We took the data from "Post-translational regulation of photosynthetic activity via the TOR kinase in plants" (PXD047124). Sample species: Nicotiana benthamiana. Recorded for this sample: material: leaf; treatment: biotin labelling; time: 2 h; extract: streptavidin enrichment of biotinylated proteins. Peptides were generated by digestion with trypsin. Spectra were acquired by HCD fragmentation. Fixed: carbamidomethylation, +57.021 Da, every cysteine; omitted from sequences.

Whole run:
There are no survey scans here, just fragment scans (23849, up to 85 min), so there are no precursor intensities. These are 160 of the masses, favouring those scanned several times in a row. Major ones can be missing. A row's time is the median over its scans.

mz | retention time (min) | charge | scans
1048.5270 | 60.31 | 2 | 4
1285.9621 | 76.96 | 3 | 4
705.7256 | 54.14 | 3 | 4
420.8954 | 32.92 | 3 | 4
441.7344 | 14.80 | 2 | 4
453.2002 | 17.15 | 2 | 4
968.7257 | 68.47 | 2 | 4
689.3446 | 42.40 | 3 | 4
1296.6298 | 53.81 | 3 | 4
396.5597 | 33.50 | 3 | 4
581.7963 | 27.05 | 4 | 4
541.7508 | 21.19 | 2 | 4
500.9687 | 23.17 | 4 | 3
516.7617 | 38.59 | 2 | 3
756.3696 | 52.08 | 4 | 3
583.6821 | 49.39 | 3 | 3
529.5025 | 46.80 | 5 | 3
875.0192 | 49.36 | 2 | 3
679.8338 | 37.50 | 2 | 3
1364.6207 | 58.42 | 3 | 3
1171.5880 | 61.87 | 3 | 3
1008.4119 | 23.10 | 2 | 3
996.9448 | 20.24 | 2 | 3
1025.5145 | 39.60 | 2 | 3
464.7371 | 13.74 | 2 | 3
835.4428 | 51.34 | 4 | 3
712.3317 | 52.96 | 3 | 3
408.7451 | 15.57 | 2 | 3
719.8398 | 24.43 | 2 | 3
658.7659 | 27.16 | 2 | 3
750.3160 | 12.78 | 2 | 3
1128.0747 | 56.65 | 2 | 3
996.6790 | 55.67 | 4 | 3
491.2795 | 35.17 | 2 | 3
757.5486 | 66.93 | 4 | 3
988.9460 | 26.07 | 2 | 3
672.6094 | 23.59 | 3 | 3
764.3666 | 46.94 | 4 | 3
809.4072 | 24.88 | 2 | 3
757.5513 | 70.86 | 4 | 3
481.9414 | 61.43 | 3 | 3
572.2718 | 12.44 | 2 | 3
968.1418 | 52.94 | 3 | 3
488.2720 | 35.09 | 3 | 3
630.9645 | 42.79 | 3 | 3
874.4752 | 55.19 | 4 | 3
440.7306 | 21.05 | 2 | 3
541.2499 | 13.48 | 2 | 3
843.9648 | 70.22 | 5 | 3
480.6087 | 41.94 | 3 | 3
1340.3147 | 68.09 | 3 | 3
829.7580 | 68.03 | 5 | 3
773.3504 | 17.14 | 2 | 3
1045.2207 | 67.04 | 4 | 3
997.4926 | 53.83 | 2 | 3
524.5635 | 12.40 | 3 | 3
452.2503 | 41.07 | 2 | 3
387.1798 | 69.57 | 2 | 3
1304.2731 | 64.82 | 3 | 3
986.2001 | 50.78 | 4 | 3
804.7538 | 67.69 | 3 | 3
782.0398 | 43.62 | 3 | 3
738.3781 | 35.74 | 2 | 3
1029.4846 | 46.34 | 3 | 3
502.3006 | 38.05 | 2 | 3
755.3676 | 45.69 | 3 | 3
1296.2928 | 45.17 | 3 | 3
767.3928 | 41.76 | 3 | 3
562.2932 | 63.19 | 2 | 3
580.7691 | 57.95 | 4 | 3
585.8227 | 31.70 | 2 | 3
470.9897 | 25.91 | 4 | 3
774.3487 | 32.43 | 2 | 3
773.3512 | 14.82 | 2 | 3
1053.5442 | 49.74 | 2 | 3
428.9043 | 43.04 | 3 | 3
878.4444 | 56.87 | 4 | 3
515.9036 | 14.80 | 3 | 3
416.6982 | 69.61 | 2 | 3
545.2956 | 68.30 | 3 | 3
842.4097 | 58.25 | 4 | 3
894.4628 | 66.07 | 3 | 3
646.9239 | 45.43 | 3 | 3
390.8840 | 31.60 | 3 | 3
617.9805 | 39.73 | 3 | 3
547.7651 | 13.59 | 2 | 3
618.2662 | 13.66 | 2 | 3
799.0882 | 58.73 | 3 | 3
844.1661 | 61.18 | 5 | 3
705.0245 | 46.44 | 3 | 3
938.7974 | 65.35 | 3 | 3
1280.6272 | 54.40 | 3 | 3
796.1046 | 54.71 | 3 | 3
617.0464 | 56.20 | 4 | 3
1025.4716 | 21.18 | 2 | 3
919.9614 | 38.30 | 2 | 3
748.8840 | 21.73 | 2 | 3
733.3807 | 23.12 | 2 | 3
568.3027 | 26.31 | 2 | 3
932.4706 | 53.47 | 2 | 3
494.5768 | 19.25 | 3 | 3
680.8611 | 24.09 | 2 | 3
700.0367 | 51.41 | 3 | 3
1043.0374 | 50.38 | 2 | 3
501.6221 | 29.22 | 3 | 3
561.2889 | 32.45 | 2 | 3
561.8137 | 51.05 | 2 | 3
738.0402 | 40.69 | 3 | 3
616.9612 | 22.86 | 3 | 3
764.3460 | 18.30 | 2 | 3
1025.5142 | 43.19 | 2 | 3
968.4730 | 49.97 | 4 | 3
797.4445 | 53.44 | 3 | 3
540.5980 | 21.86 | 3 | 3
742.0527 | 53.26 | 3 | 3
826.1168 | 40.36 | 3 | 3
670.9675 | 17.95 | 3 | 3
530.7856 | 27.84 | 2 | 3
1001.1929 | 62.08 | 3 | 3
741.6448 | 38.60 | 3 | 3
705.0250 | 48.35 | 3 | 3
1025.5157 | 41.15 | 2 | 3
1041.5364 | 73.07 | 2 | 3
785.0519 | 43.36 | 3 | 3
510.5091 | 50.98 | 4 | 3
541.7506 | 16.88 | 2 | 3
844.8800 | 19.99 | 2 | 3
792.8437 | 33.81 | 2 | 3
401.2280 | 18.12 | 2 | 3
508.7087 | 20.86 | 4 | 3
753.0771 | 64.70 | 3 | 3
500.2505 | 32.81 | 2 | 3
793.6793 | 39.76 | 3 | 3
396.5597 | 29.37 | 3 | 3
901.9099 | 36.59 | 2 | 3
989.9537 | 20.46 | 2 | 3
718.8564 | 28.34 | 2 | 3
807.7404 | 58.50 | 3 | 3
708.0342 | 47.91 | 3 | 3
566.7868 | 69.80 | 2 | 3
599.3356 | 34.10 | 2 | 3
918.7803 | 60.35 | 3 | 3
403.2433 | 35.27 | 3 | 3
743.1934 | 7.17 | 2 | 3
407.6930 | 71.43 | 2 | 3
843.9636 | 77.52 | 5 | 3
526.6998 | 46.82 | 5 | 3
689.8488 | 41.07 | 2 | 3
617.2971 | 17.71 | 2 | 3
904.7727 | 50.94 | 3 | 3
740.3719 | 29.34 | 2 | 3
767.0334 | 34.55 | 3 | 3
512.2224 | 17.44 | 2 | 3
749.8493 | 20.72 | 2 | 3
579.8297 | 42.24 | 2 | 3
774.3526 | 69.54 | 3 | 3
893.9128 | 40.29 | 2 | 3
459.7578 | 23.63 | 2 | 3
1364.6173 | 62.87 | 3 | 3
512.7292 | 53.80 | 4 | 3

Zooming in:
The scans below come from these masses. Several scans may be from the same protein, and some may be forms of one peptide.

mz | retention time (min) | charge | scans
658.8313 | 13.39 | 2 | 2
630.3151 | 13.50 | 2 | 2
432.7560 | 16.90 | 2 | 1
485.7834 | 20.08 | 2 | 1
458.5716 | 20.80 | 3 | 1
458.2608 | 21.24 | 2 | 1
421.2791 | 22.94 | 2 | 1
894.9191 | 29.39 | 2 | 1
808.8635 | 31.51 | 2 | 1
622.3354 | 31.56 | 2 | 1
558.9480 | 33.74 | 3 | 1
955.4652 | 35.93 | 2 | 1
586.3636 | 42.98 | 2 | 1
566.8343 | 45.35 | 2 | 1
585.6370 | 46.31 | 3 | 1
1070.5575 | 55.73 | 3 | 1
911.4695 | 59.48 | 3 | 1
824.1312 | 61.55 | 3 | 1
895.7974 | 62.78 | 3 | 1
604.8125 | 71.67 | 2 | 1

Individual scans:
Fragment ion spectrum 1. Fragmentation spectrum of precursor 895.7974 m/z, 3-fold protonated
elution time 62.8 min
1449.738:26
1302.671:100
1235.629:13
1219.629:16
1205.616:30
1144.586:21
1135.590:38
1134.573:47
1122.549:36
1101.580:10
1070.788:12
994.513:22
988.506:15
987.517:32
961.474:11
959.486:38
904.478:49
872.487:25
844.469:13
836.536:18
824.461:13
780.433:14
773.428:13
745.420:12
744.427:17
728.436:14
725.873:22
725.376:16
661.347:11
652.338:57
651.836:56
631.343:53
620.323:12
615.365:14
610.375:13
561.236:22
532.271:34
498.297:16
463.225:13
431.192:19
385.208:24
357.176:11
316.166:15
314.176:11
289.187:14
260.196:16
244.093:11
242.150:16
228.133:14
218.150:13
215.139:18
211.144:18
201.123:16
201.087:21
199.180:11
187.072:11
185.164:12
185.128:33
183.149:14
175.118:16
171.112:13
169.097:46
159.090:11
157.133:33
Candidate sequences:
- AIAEIQFADYIFPAFDQIVNEAAK picked at isotope +1 (0.99)
From: 3-methyl-2-oxobutanoate dehydrogenase (2-methylpropanoyl-transferring) (LOC104243639, A0A1U7Y5C4, Nicotiana sylvestris)
Peak identities: 1302.671 (y12) | 652.338 (y12++ M+1) | 651.836 (y12++) | 631.343 (y6) | 1134.573 (y10) | 169.097 (int PA) | 959.486 (b9) | 1122.549 (b10) | 532.271 (y5) | 185.128 (b2) | 157.133 (a2) | 987.517 (y9) | 1205.616 (y11) | 1449.738 (y13) | 872.487 (y8) | 385.208 (b4) | 725.873 (y13++ M+1) | 201.087 (int AE) | 431.192 (int PAFD) | 744.427 (y7) | 201.123 (y2-NH3) | 498.297 (b5) | 725.376 (y13++) | 242.150 (int IQ) | 316.166 (int FPA) | 289.187 (y3) | 1235.629 (b11) | 218.150 (y2) | 773.428 (b7) | 844.469 (b8) | 357.176 (int DQI) | 244.093 (int DQ) | 187.072 (int AD)

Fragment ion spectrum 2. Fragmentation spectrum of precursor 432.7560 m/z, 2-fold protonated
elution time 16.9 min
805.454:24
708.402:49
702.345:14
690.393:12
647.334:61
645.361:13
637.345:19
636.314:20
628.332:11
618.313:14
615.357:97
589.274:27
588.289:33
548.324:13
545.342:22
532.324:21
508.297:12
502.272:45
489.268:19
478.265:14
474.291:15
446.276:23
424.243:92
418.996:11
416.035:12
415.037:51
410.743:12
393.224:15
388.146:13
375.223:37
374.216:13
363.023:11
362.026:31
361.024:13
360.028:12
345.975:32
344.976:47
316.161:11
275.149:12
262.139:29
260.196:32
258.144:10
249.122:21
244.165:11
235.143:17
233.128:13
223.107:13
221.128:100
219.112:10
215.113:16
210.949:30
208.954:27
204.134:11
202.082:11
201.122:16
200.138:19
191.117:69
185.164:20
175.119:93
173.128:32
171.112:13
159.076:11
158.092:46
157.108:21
Candidate sequences: unknown

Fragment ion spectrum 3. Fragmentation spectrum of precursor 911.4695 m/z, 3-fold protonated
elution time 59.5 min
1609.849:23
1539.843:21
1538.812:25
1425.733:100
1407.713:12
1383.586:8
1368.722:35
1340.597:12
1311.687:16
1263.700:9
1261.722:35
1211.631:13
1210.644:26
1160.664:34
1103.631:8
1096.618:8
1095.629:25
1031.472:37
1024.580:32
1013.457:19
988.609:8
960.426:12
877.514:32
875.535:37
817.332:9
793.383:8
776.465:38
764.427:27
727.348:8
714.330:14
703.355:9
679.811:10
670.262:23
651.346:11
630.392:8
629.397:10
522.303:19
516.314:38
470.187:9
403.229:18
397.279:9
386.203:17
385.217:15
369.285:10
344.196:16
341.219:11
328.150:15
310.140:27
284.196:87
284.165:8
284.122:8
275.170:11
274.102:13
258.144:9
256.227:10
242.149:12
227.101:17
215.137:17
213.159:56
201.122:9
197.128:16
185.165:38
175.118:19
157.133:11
Candidate sequences:
- ITFPGEADEAPETITGDIVFILQQK (0.99)
From: a variant or close relative of MIP1.1b (U5Q1Q7, Nicotiana benthamiana)
Peak identities: 516.314 (y4) | 776.465 (y6) | 875.535 (y7) | 1031.472 (b10) | 1261.722 (y11) | 1160.664 (y10) | 310.140 (int PET-H2O) | 1013.457 (b10-H2O) | 403.229 (y3) | 215.137 (b2) | 386.203 (y3-NH3) | 344.196 (b3-H2O) | 197.128 (b2-H2O) | 385.217 (y3-H2O) | 328.150 (int PET) | 274.102 (int TGD) | 960.426 (b9) | 1340.597 (b13-H2O) | 275.170 (y2) | 629.397 (y5) | 470.187 (int PGEAD) | 258.144 (y2-NH3) | 1103.631 (y9) | 988.609 (y8) | 284.122 (int PGE)

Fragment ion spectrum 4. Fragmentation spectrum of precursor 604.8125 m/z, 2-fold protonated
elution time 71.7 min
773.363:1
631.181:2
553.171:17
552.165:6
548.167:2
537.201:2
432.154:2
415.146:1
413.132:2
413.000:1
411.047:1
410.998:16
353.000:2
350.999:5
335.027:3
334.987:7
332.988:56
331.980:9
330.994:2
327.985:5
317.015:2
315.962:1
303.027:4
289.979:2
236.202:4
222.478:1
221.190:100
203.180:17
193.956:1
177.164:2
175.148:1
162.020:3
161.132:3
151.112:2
Candidate sequences: no confident match

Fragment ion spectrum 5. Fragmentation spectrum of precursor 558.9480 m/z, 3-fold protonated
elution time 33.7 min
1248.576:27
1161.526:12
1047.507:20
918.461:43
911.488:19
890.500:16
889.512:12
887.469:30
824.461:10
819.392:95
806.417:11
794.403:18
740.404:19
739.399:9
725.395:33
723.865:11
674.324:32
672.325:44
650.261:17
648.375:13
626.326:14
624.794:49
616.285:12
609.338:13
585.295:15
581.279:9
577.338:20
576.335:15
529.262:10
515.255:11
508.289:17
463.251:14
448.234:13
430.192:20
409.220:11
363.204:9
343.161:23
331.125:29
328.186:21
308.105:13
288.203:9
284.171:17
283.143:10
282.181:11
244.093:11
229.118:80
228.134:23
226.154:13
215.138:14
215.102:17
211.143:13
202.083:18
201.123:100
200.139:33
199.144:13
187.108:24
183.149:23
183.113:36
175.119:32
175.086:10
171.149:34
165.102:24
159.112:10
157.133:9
Candidate sequences:
- LDVVSNEVFSHCLR (0.75)
Peak identities: 201.123 (a2) | 819.392 (y6) | 229.118 (b2) | 624.794 (y10++) | 672.325 (y5) | 918.461 (y7) | 171.149 (int VV-CO) | 674.324 (y11++) | 175.119 (y1) | 331.125 (int SNE) | 1248.576 (y10) | 187.108 (int VS) | 343.161 (int NEV) | 328.186 (b3) | 1047.507 (y8) | 430.192 (int VSNE) | 202.083 (int SN) | 215.102 (int DV) | 585.295 (y4) | 448.234 (y3) | 199.144 (int VV) | 616.285 (y10-NH3++) | 244.093 (int NE) | 515.255 (y8-H2O++) | 723.865 (y12++) | 159.112 (int VS-CO) | 288.203 (y2) | 581.279 (y9++)

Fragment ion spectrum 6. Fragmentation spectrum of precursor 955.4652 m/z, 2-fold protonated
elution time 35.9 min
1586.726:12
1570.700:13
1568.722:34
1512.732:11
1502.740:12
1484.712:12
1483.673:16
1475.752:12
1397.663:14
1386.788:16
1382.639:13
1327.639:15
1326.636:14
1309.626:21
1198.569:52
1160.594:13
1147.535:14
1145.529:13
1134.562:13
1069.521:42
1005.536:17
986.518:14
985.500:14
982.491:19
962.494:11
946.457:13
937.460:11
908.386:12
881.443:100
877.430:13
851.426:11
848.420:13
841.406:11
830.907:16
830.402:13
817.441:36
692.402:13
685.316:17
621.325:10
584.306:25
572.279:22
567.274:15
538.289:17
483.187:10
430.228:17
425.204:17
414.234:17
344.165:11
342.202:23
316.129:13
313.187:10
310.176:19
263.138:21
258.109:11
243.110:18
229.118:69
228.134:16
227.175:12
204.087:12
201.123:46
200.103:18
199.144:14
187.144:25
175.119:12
Candidate sequences:
- DLIGNAQESTPVM[Oxidation]LDYK (0.99)
From: Phosphoserine aminotransferase (LOC104239752, A0A1U7Y0M1, Nicotiana sylvestris)
Peak identities: 881.443 (y7) | 229.118 (b2) | 1198.569 (y10) | 201.123 (a2) | 1069.521 (y9) | 817.441 (y7-CH4SO) | 1568.722 (y14) | 584.306 (b6) | 342.202 (b3) | 572.279 (int PVM[Oxidation]LD) | 310.176 (y2) | 982.491 (y8) | 200.103 (int AQ) | 243.110 (int GNA) | 538.289 (y4) | 425.204 (y3) | 685.316 (y5) | 567.274 (b6-NH3) | 1327.639 (y11 M+1) | 1397.663 (y12) | 1326.636 (y11) | 946.457 (precursor-H2O++) | 1134.562 (y10-CH4SO) | 227.175 (int LI) | 258.109 (int QE) | 344.165 (int PVM[Oxidation]) | 841.406 (b8) | 621.325 (y5-CH4SO)

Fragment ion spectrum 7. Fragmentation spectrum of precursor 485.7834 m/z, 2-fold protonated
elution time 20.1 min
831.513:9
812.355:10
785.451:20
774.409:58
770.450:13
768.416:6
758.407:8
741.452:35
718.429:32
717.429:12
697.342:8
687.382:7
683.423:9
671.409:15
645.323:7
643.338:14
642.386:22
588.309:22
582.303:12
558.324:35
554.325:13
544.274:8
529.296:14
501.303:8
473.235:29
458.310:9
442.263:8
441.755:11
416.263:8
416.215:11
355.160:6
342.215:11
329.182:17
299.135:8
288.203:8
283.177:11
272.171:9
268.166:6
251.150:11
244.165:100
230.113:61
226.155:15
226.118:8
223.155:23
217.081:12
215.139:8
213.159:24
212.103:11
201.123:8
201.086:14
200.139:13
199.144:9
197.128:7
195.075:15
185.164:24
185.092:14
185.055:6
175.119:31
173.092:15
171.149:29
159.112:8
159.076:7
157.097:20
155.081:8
Candidate sequences:
- TQVLIGDPK (0.99)
From: Universal stress protein A-like protein (LOC104220861, A0A1U7VUT5, Nicotiana sylvestris)
Peak identities: 244.165 (y2) | 230.113 (b2) | 741.452 (y7) | 642.386 (y6) | 329.182 (b3) | 226.155 (y2-H2O) | 529.296 (y5) | 416.215 (y4) | 212.103 (b2-H2O) | 442.263 (b4)
Likely interfering peptide: VVSVGDGIAR/2 at m/z 486.78, with 175.119 (y1) | 199.144 (b2) | 416.263 (y4) | 588.309 (y6) | 687.382 (y7) | 774.409 (y8)

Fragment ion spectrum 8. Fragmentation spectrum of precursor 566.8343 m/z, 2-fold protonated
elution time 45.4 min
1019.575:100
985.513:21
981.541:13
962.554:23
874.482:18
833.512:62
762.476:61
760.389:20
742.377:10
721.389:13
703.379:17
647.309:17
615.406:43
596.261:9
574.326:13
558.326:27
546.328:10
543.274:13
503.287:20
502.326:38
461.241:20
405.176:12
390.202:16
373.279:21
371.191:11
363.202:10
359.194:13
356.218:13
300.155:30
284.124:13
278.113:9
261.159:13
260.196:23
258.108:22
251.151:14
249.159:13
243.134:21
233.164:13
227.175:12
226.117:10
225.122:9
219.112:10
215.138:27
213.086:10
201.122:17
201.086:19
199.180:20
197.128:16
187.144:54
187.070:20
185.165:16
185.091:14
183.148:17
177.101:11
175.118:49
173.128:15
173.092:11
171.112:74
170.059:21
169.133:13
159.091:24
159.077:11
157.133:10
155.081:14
Candidate sequences:
- LEIFAGELIK (0.99)
From: Patatin (LOC104222132, A0A1U7VZ30, Nicotiana sylvestris)
Peak identities: 1019.575 (y9) | 502.326 (y4) | 300.155 (int GEL) | 558.326 (precursor-NH3++) | 215.138 (a2) | 260.196 (y2) | 258.108 (int AGE) | 243.134 (b2) | 373.279 (y3) | 503.287 (b4) | 461.241 (int EIFA) | 760.389 (b7) | 390.202 (int EIF) | 574.326 (b5) | 356.218 (b3) | 405.176 (int FAGE) | 371.191 (int AGEL) | 742.377 (b7-H2O) | 546.328 (a5) | 225.122 (b2-H2O)

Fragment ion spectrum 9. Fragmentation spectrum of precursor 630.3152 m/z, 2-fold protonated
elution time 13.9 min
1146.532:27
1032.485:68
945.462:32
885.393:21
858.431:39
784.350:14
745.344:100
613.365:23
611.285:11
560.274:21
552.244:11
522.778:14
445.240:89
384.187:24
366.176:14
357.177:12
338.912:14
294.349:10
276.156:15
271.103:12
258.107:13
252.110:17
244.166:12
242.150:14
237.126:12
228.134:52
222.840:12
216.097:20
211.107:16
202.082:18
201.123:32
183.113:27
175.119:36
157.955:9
Candidate sequences:
- INSSIGQDPNSK (0.99)
From: Myosin-6 isoform X1 (LOC107829587, A0A1S4DGM5, Nicotiana tabacum)
Peak identities: 745.344 (y7) | 445.240 (y4) | 1032.485 (y10) | 228.134 (b2) | 858.431 (y8) | 201.123 (int SI) | 945.462 (y9) | 183.113 (int SI-H2O) | 1146.532 (y11) | 384.187 (b4-H2O) | 560.274 (y5) | 202.082 (int NS) | 211.107 (b2-NH3)

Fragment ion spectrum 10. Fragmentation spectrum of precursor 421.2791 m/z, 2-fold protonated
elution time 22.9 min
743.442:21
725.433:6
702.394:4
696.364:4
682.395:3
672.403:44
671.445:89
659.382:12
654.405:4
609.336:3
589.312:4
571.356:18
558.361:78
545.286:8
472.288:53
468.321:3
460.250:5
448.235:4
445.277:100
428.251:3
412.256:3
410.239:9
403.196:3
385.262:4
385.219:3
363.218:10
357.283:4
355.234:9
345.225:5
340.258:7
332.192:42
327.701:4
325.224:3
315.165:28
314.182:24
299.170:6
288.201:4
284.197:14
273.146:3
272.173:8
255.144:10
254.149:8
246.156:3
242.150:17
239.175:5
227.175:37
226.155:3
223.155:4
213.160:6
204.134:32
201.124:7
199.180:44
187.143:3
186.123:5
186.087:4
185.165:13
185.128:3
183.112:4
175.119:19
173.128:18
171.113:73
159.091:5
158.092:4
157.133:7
Candidate sequences:
- AVIILQGK (0.98)
From: 60S ribosomal protein L27 (LOC104230430, A0A1U7WW62, Nicotiana sylvestris)
Peak identities: 445.277 (y4) | 671.445 (y6) | 558.361 (y5) | 171.113 (b2) | 199.180 (int II-CO) | 332.192 (y3) | 227.175 (int II) | 204.134 (y2) | 315.165 (y3-NH3) | 314.182 (y3-H2O) | 242.150 (int LQ) | 284.197 (b3) | 185.165 (int VI-CO) | 355.234 (int ILQ) | 340.258 (int IIL) | 213.160 (int VI) | 299.170 (int LQG) | 186.123 (y2-H2O) | 158.092 (int QG-CO) | 186.087 (int QG) | 468.321 (int IILQ) | 412.256 (int ILQG) | 428.251 (y4-NH3)

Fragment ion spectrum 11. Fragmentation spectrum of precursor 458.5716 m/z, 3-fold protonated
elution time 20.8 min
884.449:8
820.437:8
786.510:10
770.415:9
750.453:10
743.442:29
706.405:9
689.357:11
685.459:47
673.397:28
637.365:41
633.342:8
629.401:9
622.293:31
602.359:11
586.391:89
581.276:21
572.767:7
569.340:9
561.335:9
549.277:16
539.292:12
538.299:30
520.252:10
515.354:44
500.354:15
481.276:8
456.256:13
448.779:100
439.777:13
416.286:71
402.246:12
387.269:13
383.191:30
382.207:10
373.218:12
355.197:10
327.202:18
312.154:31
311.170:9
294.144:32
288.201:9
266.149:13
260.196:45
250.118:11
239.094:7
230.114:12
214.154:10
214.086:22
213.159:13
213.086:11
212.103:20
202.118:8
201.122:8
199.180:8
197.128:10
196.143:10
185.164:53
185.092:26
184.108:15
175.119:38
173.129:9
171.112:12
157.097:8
Candidate sequences:
- LVNYNHIM[Oxidation]PTR (0.99)
From: 60S ribosomal protein L27 (LOC104230430, A0A1U7WW62, Nicotiana sylvestris)
Peak identities: 185.164 (a2) | 175.119 (y1) | 622.293 (y10-NH3++) | 581.276 (y9++) | 327.202 (b3) | 549.277 (y9-CH4SO++) | 213.159 (b2) | 456.256 (y4-CH4SO) | 373.218 (y3) | 520.252 (y4) | 569.340 (y5-CH4SO) | 633.342 (y5) | 820.437 (y7-CH4SO) | 572.767 (y9-NH3++)

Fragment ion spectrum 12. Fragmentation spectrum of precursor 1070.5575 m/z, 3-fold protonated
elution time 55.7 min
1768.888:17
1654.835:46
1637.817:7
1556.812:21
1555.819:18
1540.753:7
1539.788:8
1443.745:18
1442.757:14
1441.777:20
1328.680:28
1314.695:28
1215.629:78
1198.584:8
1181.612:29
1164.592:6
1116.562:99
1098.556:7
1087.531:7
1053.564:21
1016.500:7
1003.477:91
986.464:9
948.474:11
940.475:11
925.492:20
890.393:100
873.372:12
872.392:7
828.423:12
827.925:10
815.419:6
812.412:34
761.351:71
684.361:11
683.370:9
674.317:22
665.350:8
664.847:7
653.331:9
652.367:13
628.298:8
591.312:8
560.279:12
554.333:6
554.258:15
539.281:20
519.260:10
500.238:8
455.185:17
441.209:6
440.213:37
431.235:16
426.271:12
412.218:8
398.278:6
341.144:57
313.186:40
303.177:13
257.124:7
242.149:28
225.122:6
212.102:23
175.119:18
Candidate sequences:
- IQAIQEELQQFLNPNEVVLLESNEQQR (0.99)
From: ATP synthase protein MI25 (orf25(atp4), Q5MA26, Nicotiana tabacum)
Peak identities: 890.393 (y7) | 1116.562 (y9) | 1003.477 (y8) | 1215.629 (y10) | 761.351 (y6) | 341.144 (int PNE) | 1654.835 (y14) | 313.186 (b3) | 440.213 (int PNEV) | 812.412 (b7) | 1181.612 (b10) | 242.149 (b2) | 1314.695 (y11) | 1328.680 (b11) | 212.102 (int NP) | 674.317 (y5) | 1556.812 (b13 M+1) | 1053.564 (b9) | 925.492 (b8) | 539.281 (int PNEVV) | 1443.745 (y12) | 175.119 (y1) | 1555.819 (b13) | 1768.888 (y15) | 455.185 (int NPNE) | 431.235 (y3) | 303.177 (y2) | 652.367 (int PNEVVL) | 873.372 (y7-NH3) | 426.271 (b4) | 828.423 (y14++ M+1) | 560.279 (y4) | 827.925 (y14++) | 683.370 (b6) | 1637.817 (y14-NH3) | 1540.753 (y13-NH3) | 257.124 (int QQ) | 1098.556 (y9-H2O) | 554.333 (b5) | 398.278 (a4) | 1164.592 (b10-NH3) | 225.122 (b2-NH3)

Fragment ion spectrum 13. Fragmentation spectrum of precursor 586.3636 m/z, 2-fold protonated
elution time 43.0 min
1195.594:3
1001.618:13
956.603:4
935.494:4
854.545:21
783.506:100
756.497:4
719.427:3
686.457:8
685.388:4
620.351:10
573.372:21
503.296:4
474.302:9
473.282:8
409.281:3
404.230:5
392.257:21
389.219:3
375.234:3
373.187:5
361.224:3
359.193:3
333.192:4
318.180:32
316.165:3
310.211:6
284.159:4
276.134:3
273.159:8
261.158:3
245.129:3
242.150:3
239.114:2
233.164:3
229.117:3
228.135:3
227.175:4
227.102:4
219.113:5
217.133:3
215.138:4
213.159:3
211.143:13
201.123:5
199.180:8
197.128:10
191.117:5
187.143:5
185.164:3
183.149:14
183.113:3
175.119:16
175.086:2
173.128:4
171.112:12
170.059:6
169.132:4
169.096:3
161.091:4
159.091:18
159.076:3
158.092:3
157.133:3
Candidate sequences:
- GLFAPIVVVTR (0.99)
From: Protein PROTON GRADIENT REGULATION 5, chloroplastic (LOC104248904, A0A1U7YHH7, Nicotiana sylvestris)
Peak identities: 783.506 (y7) | 318.180 (b3) | 573.372 (y5) | 392.257 (y7++) | 854.545 (y8) | 175.119 (y1) | 183.149 (int PI-CO) | 211.143 (int PI) | 1001.618 (y9) | 171.112 (b2) | 474.302 (y4) | 686.457 (y6) | 310.211 (int PIV) | 191.117 (int FA-CO) | 219.113 (int FA) | 201.123 (int VT) | 173.128 (int VT-CO) | 361.224 (a4) | 389.219 (b4) | 169.096 (int AP) | 375.234 (y3) | 213.159 (int IV) | 233.164 (int LF-CO) | 183.113 (int VT-H2O) | 409.281 (int PIVV) | 316.165 (int FAP) | 185.164 (int IV-CO) | 158.092 (y1-NH3) | 261.158 (int LF)

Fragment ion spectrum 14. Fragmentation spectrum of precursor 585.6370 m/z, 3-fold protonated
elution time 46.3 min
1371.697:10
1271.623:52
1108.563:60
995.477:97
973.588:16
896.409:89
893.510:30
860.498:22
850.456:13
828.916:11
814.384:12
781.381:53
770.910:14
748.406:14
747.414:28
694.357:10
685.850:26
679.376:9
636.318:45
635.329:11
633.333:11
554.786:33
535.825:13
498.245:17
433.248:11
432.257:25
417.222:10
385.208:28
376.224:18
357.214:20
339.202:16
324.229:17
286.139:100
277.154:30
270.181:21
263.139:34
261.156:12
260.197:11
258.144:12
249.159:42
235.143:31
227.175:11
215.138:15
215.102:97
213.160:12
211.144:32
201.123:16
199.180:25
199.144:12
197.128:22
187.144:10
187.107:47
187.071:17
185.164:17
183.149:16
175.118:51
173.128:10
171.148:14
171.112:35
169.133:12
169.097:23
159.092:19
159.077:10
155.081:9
Candidate sequences:
- VDAVVYLVDSFDKER (0.90)
- VDAVVYLVDAYDKER (0.10)
More than one sequence is compatible with the scan.
From: a variant or close relative of GTP-binding protein SAR1B-like (LOC104241087, A0A1U7Y687, Nicotiana sylvestris)
Peak identities under the best match: 286.139 (b3) | 215.102 (b2) | 995.477 (y8) | 896.409 (y7) | 1108.563 (y9) | 781.381 (y6) | 1271.623 (y10) | 175.118 (y1) | 187.107 (a2) | 636.318 (y10++) | 249.159 (int YL-CO) | 171.112 (int AV) | 263.139 (int VY) | 554.786 (y9++) | 235.143 (int VY-CO) | 277.154 (int YL) | 385.208 (b4) | 685.850 (y11++) | 432.257 (y3) | 270.181 (int AVV) | 357.214 (a4) | 376.224 (int VYL) | 185.164 (int LV-CO) | 187.071 (int DA) | 498.245 (y8++) | 171.148 (int VV-CO) | 770.910 (y13++) | 213.160 (int LV) | 199.144 (int VV) | 258.144 (a3) | 159.077 (int DA-CO) | 694.357 (y5)

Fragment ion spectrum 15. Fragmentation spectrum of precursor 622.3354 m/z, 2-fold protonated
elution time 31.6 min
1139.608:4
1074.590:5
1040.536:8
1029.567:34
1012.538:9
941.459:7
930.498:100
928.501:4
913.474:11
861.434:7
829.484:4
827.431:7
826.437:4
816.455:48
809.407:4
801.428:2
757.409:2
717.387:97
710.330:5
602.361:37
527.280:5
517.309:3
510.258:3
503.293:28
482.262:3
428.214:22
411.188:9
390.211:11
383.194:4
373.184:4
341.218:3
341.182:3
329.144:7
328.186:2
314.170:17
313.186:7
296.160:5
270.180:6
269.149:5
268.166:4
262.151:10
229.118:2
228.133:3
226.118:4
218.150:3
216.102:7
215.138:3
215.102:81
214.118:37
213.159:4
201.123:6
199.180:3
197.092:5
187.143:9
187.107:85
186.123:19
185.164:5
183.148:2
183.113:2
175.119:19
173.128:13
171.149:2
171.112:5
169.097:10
Candidate sequences:
- DVVNVDVLQSR (0.99)
From: 60S ribosomal protein L27 (LOC104230430, A0A1U7WW62, Nicotiana sylvestris)
Peak identities: 930.498 (y8) | 717.387 (y6) | 187.107 (a2) | 215.102 (b2) | 816.455 (y7) | 602.361 (y5) | 214.118 (int VN) | 1029.567 (y9) | 503.293 (y4) | 428.214 (b4) | 186.123 (int VN-CO) | 175.119 (y1) | 314.170 (b3) | 913.474 (y8-NH3) | 390.211 (y3) | 262.151 (y2) | 411.188 (b4-NH3) | 1012.538 (y9-NH3) | 313.186 (int VVN) | 329.144 (int NVD) | 527.280 (b5) | 185.164 (int VL-CO) | 296.160 (b3-H2O) | 197.092 (b2-H2O) | 213.159 (int VL) | 373.184 (y3-NH3) | 510.258 (b5-NH3) | 341.218 (int VLQ) | 328.186 (int DVL)

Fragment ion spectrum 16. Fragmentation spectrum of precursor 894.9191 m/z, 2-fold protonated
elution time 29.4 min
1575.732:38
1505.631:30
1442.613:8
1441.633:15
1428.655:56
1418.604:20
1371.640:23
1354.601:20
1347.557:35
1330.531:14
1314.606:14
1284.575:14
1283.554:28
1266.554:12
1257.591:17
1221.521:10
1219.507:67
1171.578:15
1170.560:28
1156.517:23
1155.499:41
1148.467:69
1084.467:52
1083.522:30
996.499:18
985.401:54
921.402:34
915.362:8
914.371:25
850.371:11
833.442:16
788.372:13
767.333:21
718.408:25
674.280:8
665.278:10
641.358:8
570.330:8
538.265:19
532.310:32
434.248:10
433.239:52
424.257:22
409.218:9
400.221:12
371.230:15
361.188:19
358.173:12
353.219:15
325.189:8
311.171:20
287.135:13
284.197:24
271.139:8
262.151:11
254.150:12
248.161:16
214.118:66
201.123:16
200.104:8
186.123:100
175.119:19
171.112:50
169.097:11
Candidate sequences:
- AVLSAQAYAM[Oxidation]NDEFSR (0.99)
From: Vesicle-associated membrane protein 711 (LOC104247672, A0A1U7YTB2, Nicotiana sylvestris)
Peak identities: 1148.467 (y9) | 1219.507 (y10) | 985.401 (y8) | 1084.467 (y9-CH4SO) | 171.112 (b2) | 1155.499 (y10-CH4SO) | 1347.557 (y11) | 921.402 (y8-CH4SO) | 1505.631 (y13) | 914.371 (y7) | 284.197 (b3) | 424.257 (b5-H2O) | 767.333 (y6) | 1418.604 (y12) | 1354.601 (y12-CH4SO) | 538.265 (y4) | 175.119 (y1) | 1441.633 (y13-CH4SO) | 353.219 (b4-H2O) | 371.230 (b4) | 1330.531 (y11-NH3) | 287.135 (int SAQ) | 358.173 (int SAQA) | 400.221 (int LSAQ) | 262.151 (y2) | 850.371 (y7-CH4SO) | 665.278 (y11-H2O++) | 409.218 (y3) | 271.139 (int AQA) | 570.330 (b6) | 674.280 (y11++) | 641.358 (b7)

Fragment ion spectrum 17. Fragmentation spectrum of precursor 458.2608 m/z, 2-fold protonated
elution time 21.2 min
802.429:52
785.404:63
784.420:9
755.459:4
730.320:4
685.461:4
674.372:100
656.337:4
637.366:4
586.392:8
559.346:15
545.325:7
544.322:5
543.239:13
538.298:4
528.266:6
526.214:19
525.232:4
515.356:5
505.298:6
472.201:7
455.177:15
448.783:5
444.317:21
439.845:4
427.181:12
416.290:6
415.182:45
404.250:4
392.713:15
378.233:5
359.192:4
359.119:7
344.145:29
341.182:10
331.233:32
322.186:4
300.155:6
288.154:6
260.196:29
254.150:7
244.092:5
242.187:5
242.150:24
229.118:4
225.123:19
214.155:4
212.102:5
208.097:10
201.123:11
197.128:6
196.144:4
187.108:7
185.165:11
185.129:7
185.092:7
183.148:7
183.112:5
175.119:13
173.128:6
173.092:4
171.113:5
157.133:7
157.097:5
Candidate sequences:
- LQDDIAIK (0.99)
From: ATP synthase protein MI25 (orf25(atp4), Q5MA26, Nicotiana tabacum)
Peak identities: 674.372 (y6) | 785.404 (y7-NH3) | 802.429 (y7) | 415.182 (int DDIA) | 331.233 (y3) | 260.196 (y2) | 344.145 (int DDI) | 242.150 (b2) | 444.317 (y4) | 225.123 (b2-NH3) | 455.177 (b4-NH3) | 392.713 (y7-H2O++) | 559.346 (y5) | 201.123 (int DI-CO) | 784.420 (y7-H2O) | 185.129 (int IA) | 157.133 (int IA-CO) | 359.119 (int QDD) | 472.201 (b4) | 300.155 (int DIA) | 244.092 (int QD) | 242.187 (y2-H2O) | 214.155 (a2) | 229.118 (int DI)

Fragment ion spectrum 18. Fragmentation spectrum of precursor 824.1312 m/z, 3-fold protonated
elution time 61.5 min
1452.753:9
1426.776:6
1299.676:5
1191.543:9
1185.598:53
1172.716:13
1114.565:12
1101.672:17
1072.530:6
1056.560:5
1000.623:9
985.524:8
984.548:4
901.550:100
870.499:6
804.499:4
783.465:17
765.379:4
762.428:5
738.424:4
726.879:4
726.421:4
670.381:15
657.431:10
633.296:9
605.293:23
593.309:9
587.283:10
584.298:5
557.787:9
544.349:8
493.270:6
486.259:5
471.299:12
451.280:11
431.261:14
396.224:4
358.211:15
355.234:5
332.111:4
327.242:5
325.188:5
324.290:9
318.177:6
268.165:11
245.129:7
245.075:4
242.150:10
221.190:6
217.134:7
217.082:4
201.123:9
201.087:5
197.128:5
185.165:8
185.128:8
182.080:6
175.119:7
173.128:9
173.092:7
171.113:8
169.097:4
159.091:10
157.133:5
Candidate sequences:
- KELDALLSDEALATVPFLILGNK (0.99)
From: GTP-binding protein SAR1B-like (LOC104241087, A0A1U7Y687, Nicotiana sylvestris)
Peak identities: 901.550 (y8) | 1185.598 (b11) | 1101.672 (y10) | 783.465 (b7) | 670.381 (b6) | 431.261 (y4) | 1172.716 (y11) | 471.299 (int PFLI) | 1114.565 (b10) | 451.280 (y8++) | 657.431 (y6) | 1000.623 (y9) | 557.787 (b10++) | 593.309 (b11++) | 1452.753 (b14-H2O) | 201.123 (int LS) | 173.128 (int LS-CO) | 985.524 (b9) | 544.349 (y5) | 171.113 (int LG) | 185.128 (int AL) | 173.092 (int AT) | 245.129 (int PF) | 217.134 (int PF-CO) | 318.177 (y3) | 870.499 (b8) | 493.270 (b9++) | 486.259 (b4) | 197.128 (int VP) | 584.298 (b11-H2O++) | 201.087 (int EA) | 157.133 (int AL-CO) | 804.499 (y7) | 738.424 (y21+++) | 726.879 (b14-H2O++) | 984.548 (y19-NH3++) | 332.111 (int SDE)

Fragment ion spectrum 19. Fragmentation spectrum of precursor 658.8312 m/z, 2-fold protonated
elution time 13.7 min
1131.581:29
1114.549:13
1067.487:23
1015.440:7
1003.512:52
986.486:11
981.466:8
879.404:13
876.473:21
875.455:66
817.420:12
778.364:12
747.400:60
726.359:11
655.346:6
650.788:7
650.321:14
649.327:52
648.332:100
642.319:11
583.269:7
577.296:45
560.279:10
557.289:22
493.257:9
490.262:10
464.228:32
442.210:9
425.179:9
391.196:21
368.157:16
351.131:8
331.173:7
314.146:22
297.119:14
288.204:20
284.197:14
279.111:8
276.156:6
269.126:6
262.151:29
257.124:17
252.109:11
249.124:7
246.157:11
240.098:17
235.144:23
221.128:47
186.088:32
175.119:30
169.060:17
Candidate sequences:
- GQQQQVASVESR (0.99)
From: Uncharacterized protein LOC104210397 (LOC104210397, A0A1U7V5T0, Nicotiana sylvestris)
Peak identities: 648.332 (y6) | 875.455 (y8) | 747.400 (y7) | 1003.512 (y9) | 577.296 (y5) | 186.088 (b2) | 175.119 (y1) | 262.151 (y2) | 1131.581 (y10) | 314.146 (b3) | 557.289 (y10-H2O++) | 391.196 (y3) | 169.060 (b2-NH3) | 257.124 (int QQ) | 297.119 (b3-NH3) | 650.321 (precursor-NH3++) | 1114.549 (y10-NH3) | 986.486 (y9-NH3) | 490.262 (y4) | 493.257 (y9-H2O++) | 442.210 (b4) | 425.179 (b4-NH3)

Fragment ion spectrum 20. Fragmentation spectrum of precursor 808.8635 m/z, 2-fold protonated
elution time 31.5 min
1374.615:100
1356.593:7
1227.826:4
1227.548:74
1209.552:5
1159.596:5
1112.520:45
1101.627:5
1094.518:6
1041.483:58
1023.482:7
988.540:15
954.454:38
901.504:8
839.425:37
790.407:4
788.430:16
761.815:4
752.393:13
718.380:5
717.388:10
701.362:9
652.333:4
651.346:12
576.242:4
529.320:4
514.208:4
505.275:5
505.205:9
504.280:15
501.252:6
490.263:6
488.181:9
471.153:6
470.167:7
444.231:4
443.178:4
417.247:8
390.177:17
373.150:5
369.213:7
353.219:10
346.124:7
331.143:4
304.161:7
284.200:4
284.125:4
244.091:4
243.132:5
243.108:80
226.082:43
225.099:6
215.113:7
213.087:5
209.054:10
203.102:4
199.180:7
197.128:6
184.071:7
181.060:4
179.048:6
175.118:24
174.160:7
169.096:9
Candidate sequences:
- NQFDASDSTFSLER (0.99)
From: Ethylene-insensitive protein 2 (LOC104233577, A0A1U7XEA4, Nicotiana sylvestris)
Peak identities: 1374.615 (y12) | 243.108 (b2) | 1227.548 (y11) | 1041.483 (y9) | 1112.520 (y10) | 226.082 (b2-NH3) | 954.454 (y8) | 839.425 (y7) | 175.118 (y1) | 390.177 (b3) | 504.280 (y4) | 752.393 (y6) | 651.346 (y5) | 505.205 (b4) | 488.181 (b4-NH3) | 417.247 (y3) | 304.161 (y2) | 215.113 (a2) | 1023.482 (y9-H2O) | 225.099 (b2-H2O) | 1094.518 (y10-H2O) | 373.150 (b3-NH3) | 243.132 (int LE) | 576.242 (b5)

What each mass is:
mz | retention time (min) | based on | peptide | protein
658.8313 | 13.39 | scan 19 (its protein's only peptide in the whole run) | GQQQQVASVESR | Uncharacterized protein LOC104210397 (A0A1U7V5T0) (rests on one peptide)
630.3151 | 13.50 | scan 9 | INSSIGQDPNSK | Myosin-6 isoform X1 (A0A1S4DGM5)
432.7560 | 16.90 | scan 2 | unknown | -
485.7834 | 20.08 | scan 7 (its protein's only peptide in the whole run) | TQVLIGDPK | Universal stress protein A-like protein (A0A1U7VUT5) (rests on one peptide)
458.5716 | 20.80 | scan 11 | LVNYNHIM[Oxidation]PTR | 60S ribosomal protein L27 (A0A1U7WW62)
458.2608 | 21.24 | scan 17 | LQDDIAIK | orf25(atp4)
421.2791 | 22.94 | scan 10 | AVIILQGK | 60S ribosomal protein L27 (A0A1U7WW62)
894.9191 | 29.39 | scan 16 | AVLSAQAYAM[Oxidation]NDEFSR | Vesicle-associated membrane protein 711 (A0A1U7YTB2)
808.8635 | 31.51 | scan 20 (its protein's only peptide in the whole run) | NQFDASDSTFSLER | Ethylene-insensitive protein 2 (A0A1U7XEA4) (rests on one peptide)
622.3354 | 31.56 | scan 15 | DVVNVDVLQSR | 60S ribosomal protein L27 (A0A1U7WW62)
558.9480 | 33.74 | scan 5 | LDVVSNEVFSHCLR (uncertain) | -
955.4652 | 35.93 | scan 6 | DLIGNAQESTPVM[Oxidation]LDYK | Phosphoserine aminotransferase (A0A1U7Y0M1)
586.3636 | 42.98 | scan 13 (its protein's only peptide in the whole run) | GLFAPIVVVTR | Protein PROTON GRADIENT REGULATION 5, chloroplastic (A0A1U7YHH7) (rests on one peptide)
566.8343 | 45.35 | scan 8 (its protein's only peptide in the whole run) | LEIFAGELIK | Patatin (A0A1U7VZ30) (rests on one peptide)
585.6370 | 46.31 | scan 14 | VDAVVYLVDSFDKER | a variant or close relative of GTP-binding protein SAR1B-like (A0A1U7Y687)
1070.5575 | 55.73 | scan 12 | IQAIQEELQQFLNPNEVVLLESNEQQR | orf25(atp4)
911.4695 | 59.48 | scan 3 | ITFPGEADEAPETITGDIVFILQQK | a variant or close relative of MIP1.1b (U5Q1Q7)
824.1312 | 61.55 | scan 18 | KELDALLSDEALATVPFLILGNK | GTP-binding protein SAR1B-like (A0A1U7Y687)
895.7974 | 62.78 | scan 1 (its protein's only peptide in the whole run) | AIAEIQFADYIFPAFDQIVNEAAK picked at isotope +1 | 3-methyl-2-oxobutanoate dehydrogenase (2-methylpropanoyl-transferring) (A0A1U7Y5C4) (rests on one peptide)
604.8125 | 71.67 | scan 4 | unknown | -

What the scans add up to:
- Scans 10, 11 and 15: 3 peptides of 60S ribosomal protein L27 (LOC104230430, A0A1U7WW62, Nicotiana sylvestris). These scans cover residues 10-17, 74-84 and 93-103 of its 135 residues.
- Scans 12 and 17: 2 peptides of ATP synthase protein MI25 (orf25(atp4), Q5MA26, Nicotiana tabacum). These scans cover residues 65-91 and 146-153 of its 198 residues.
- Scans 14 and 18: 2 peptides of GTP-binding protein SAR1B-like (LOC104241087, A0A1U7Y687, Nicotiana sylvestris) or of its close relatives.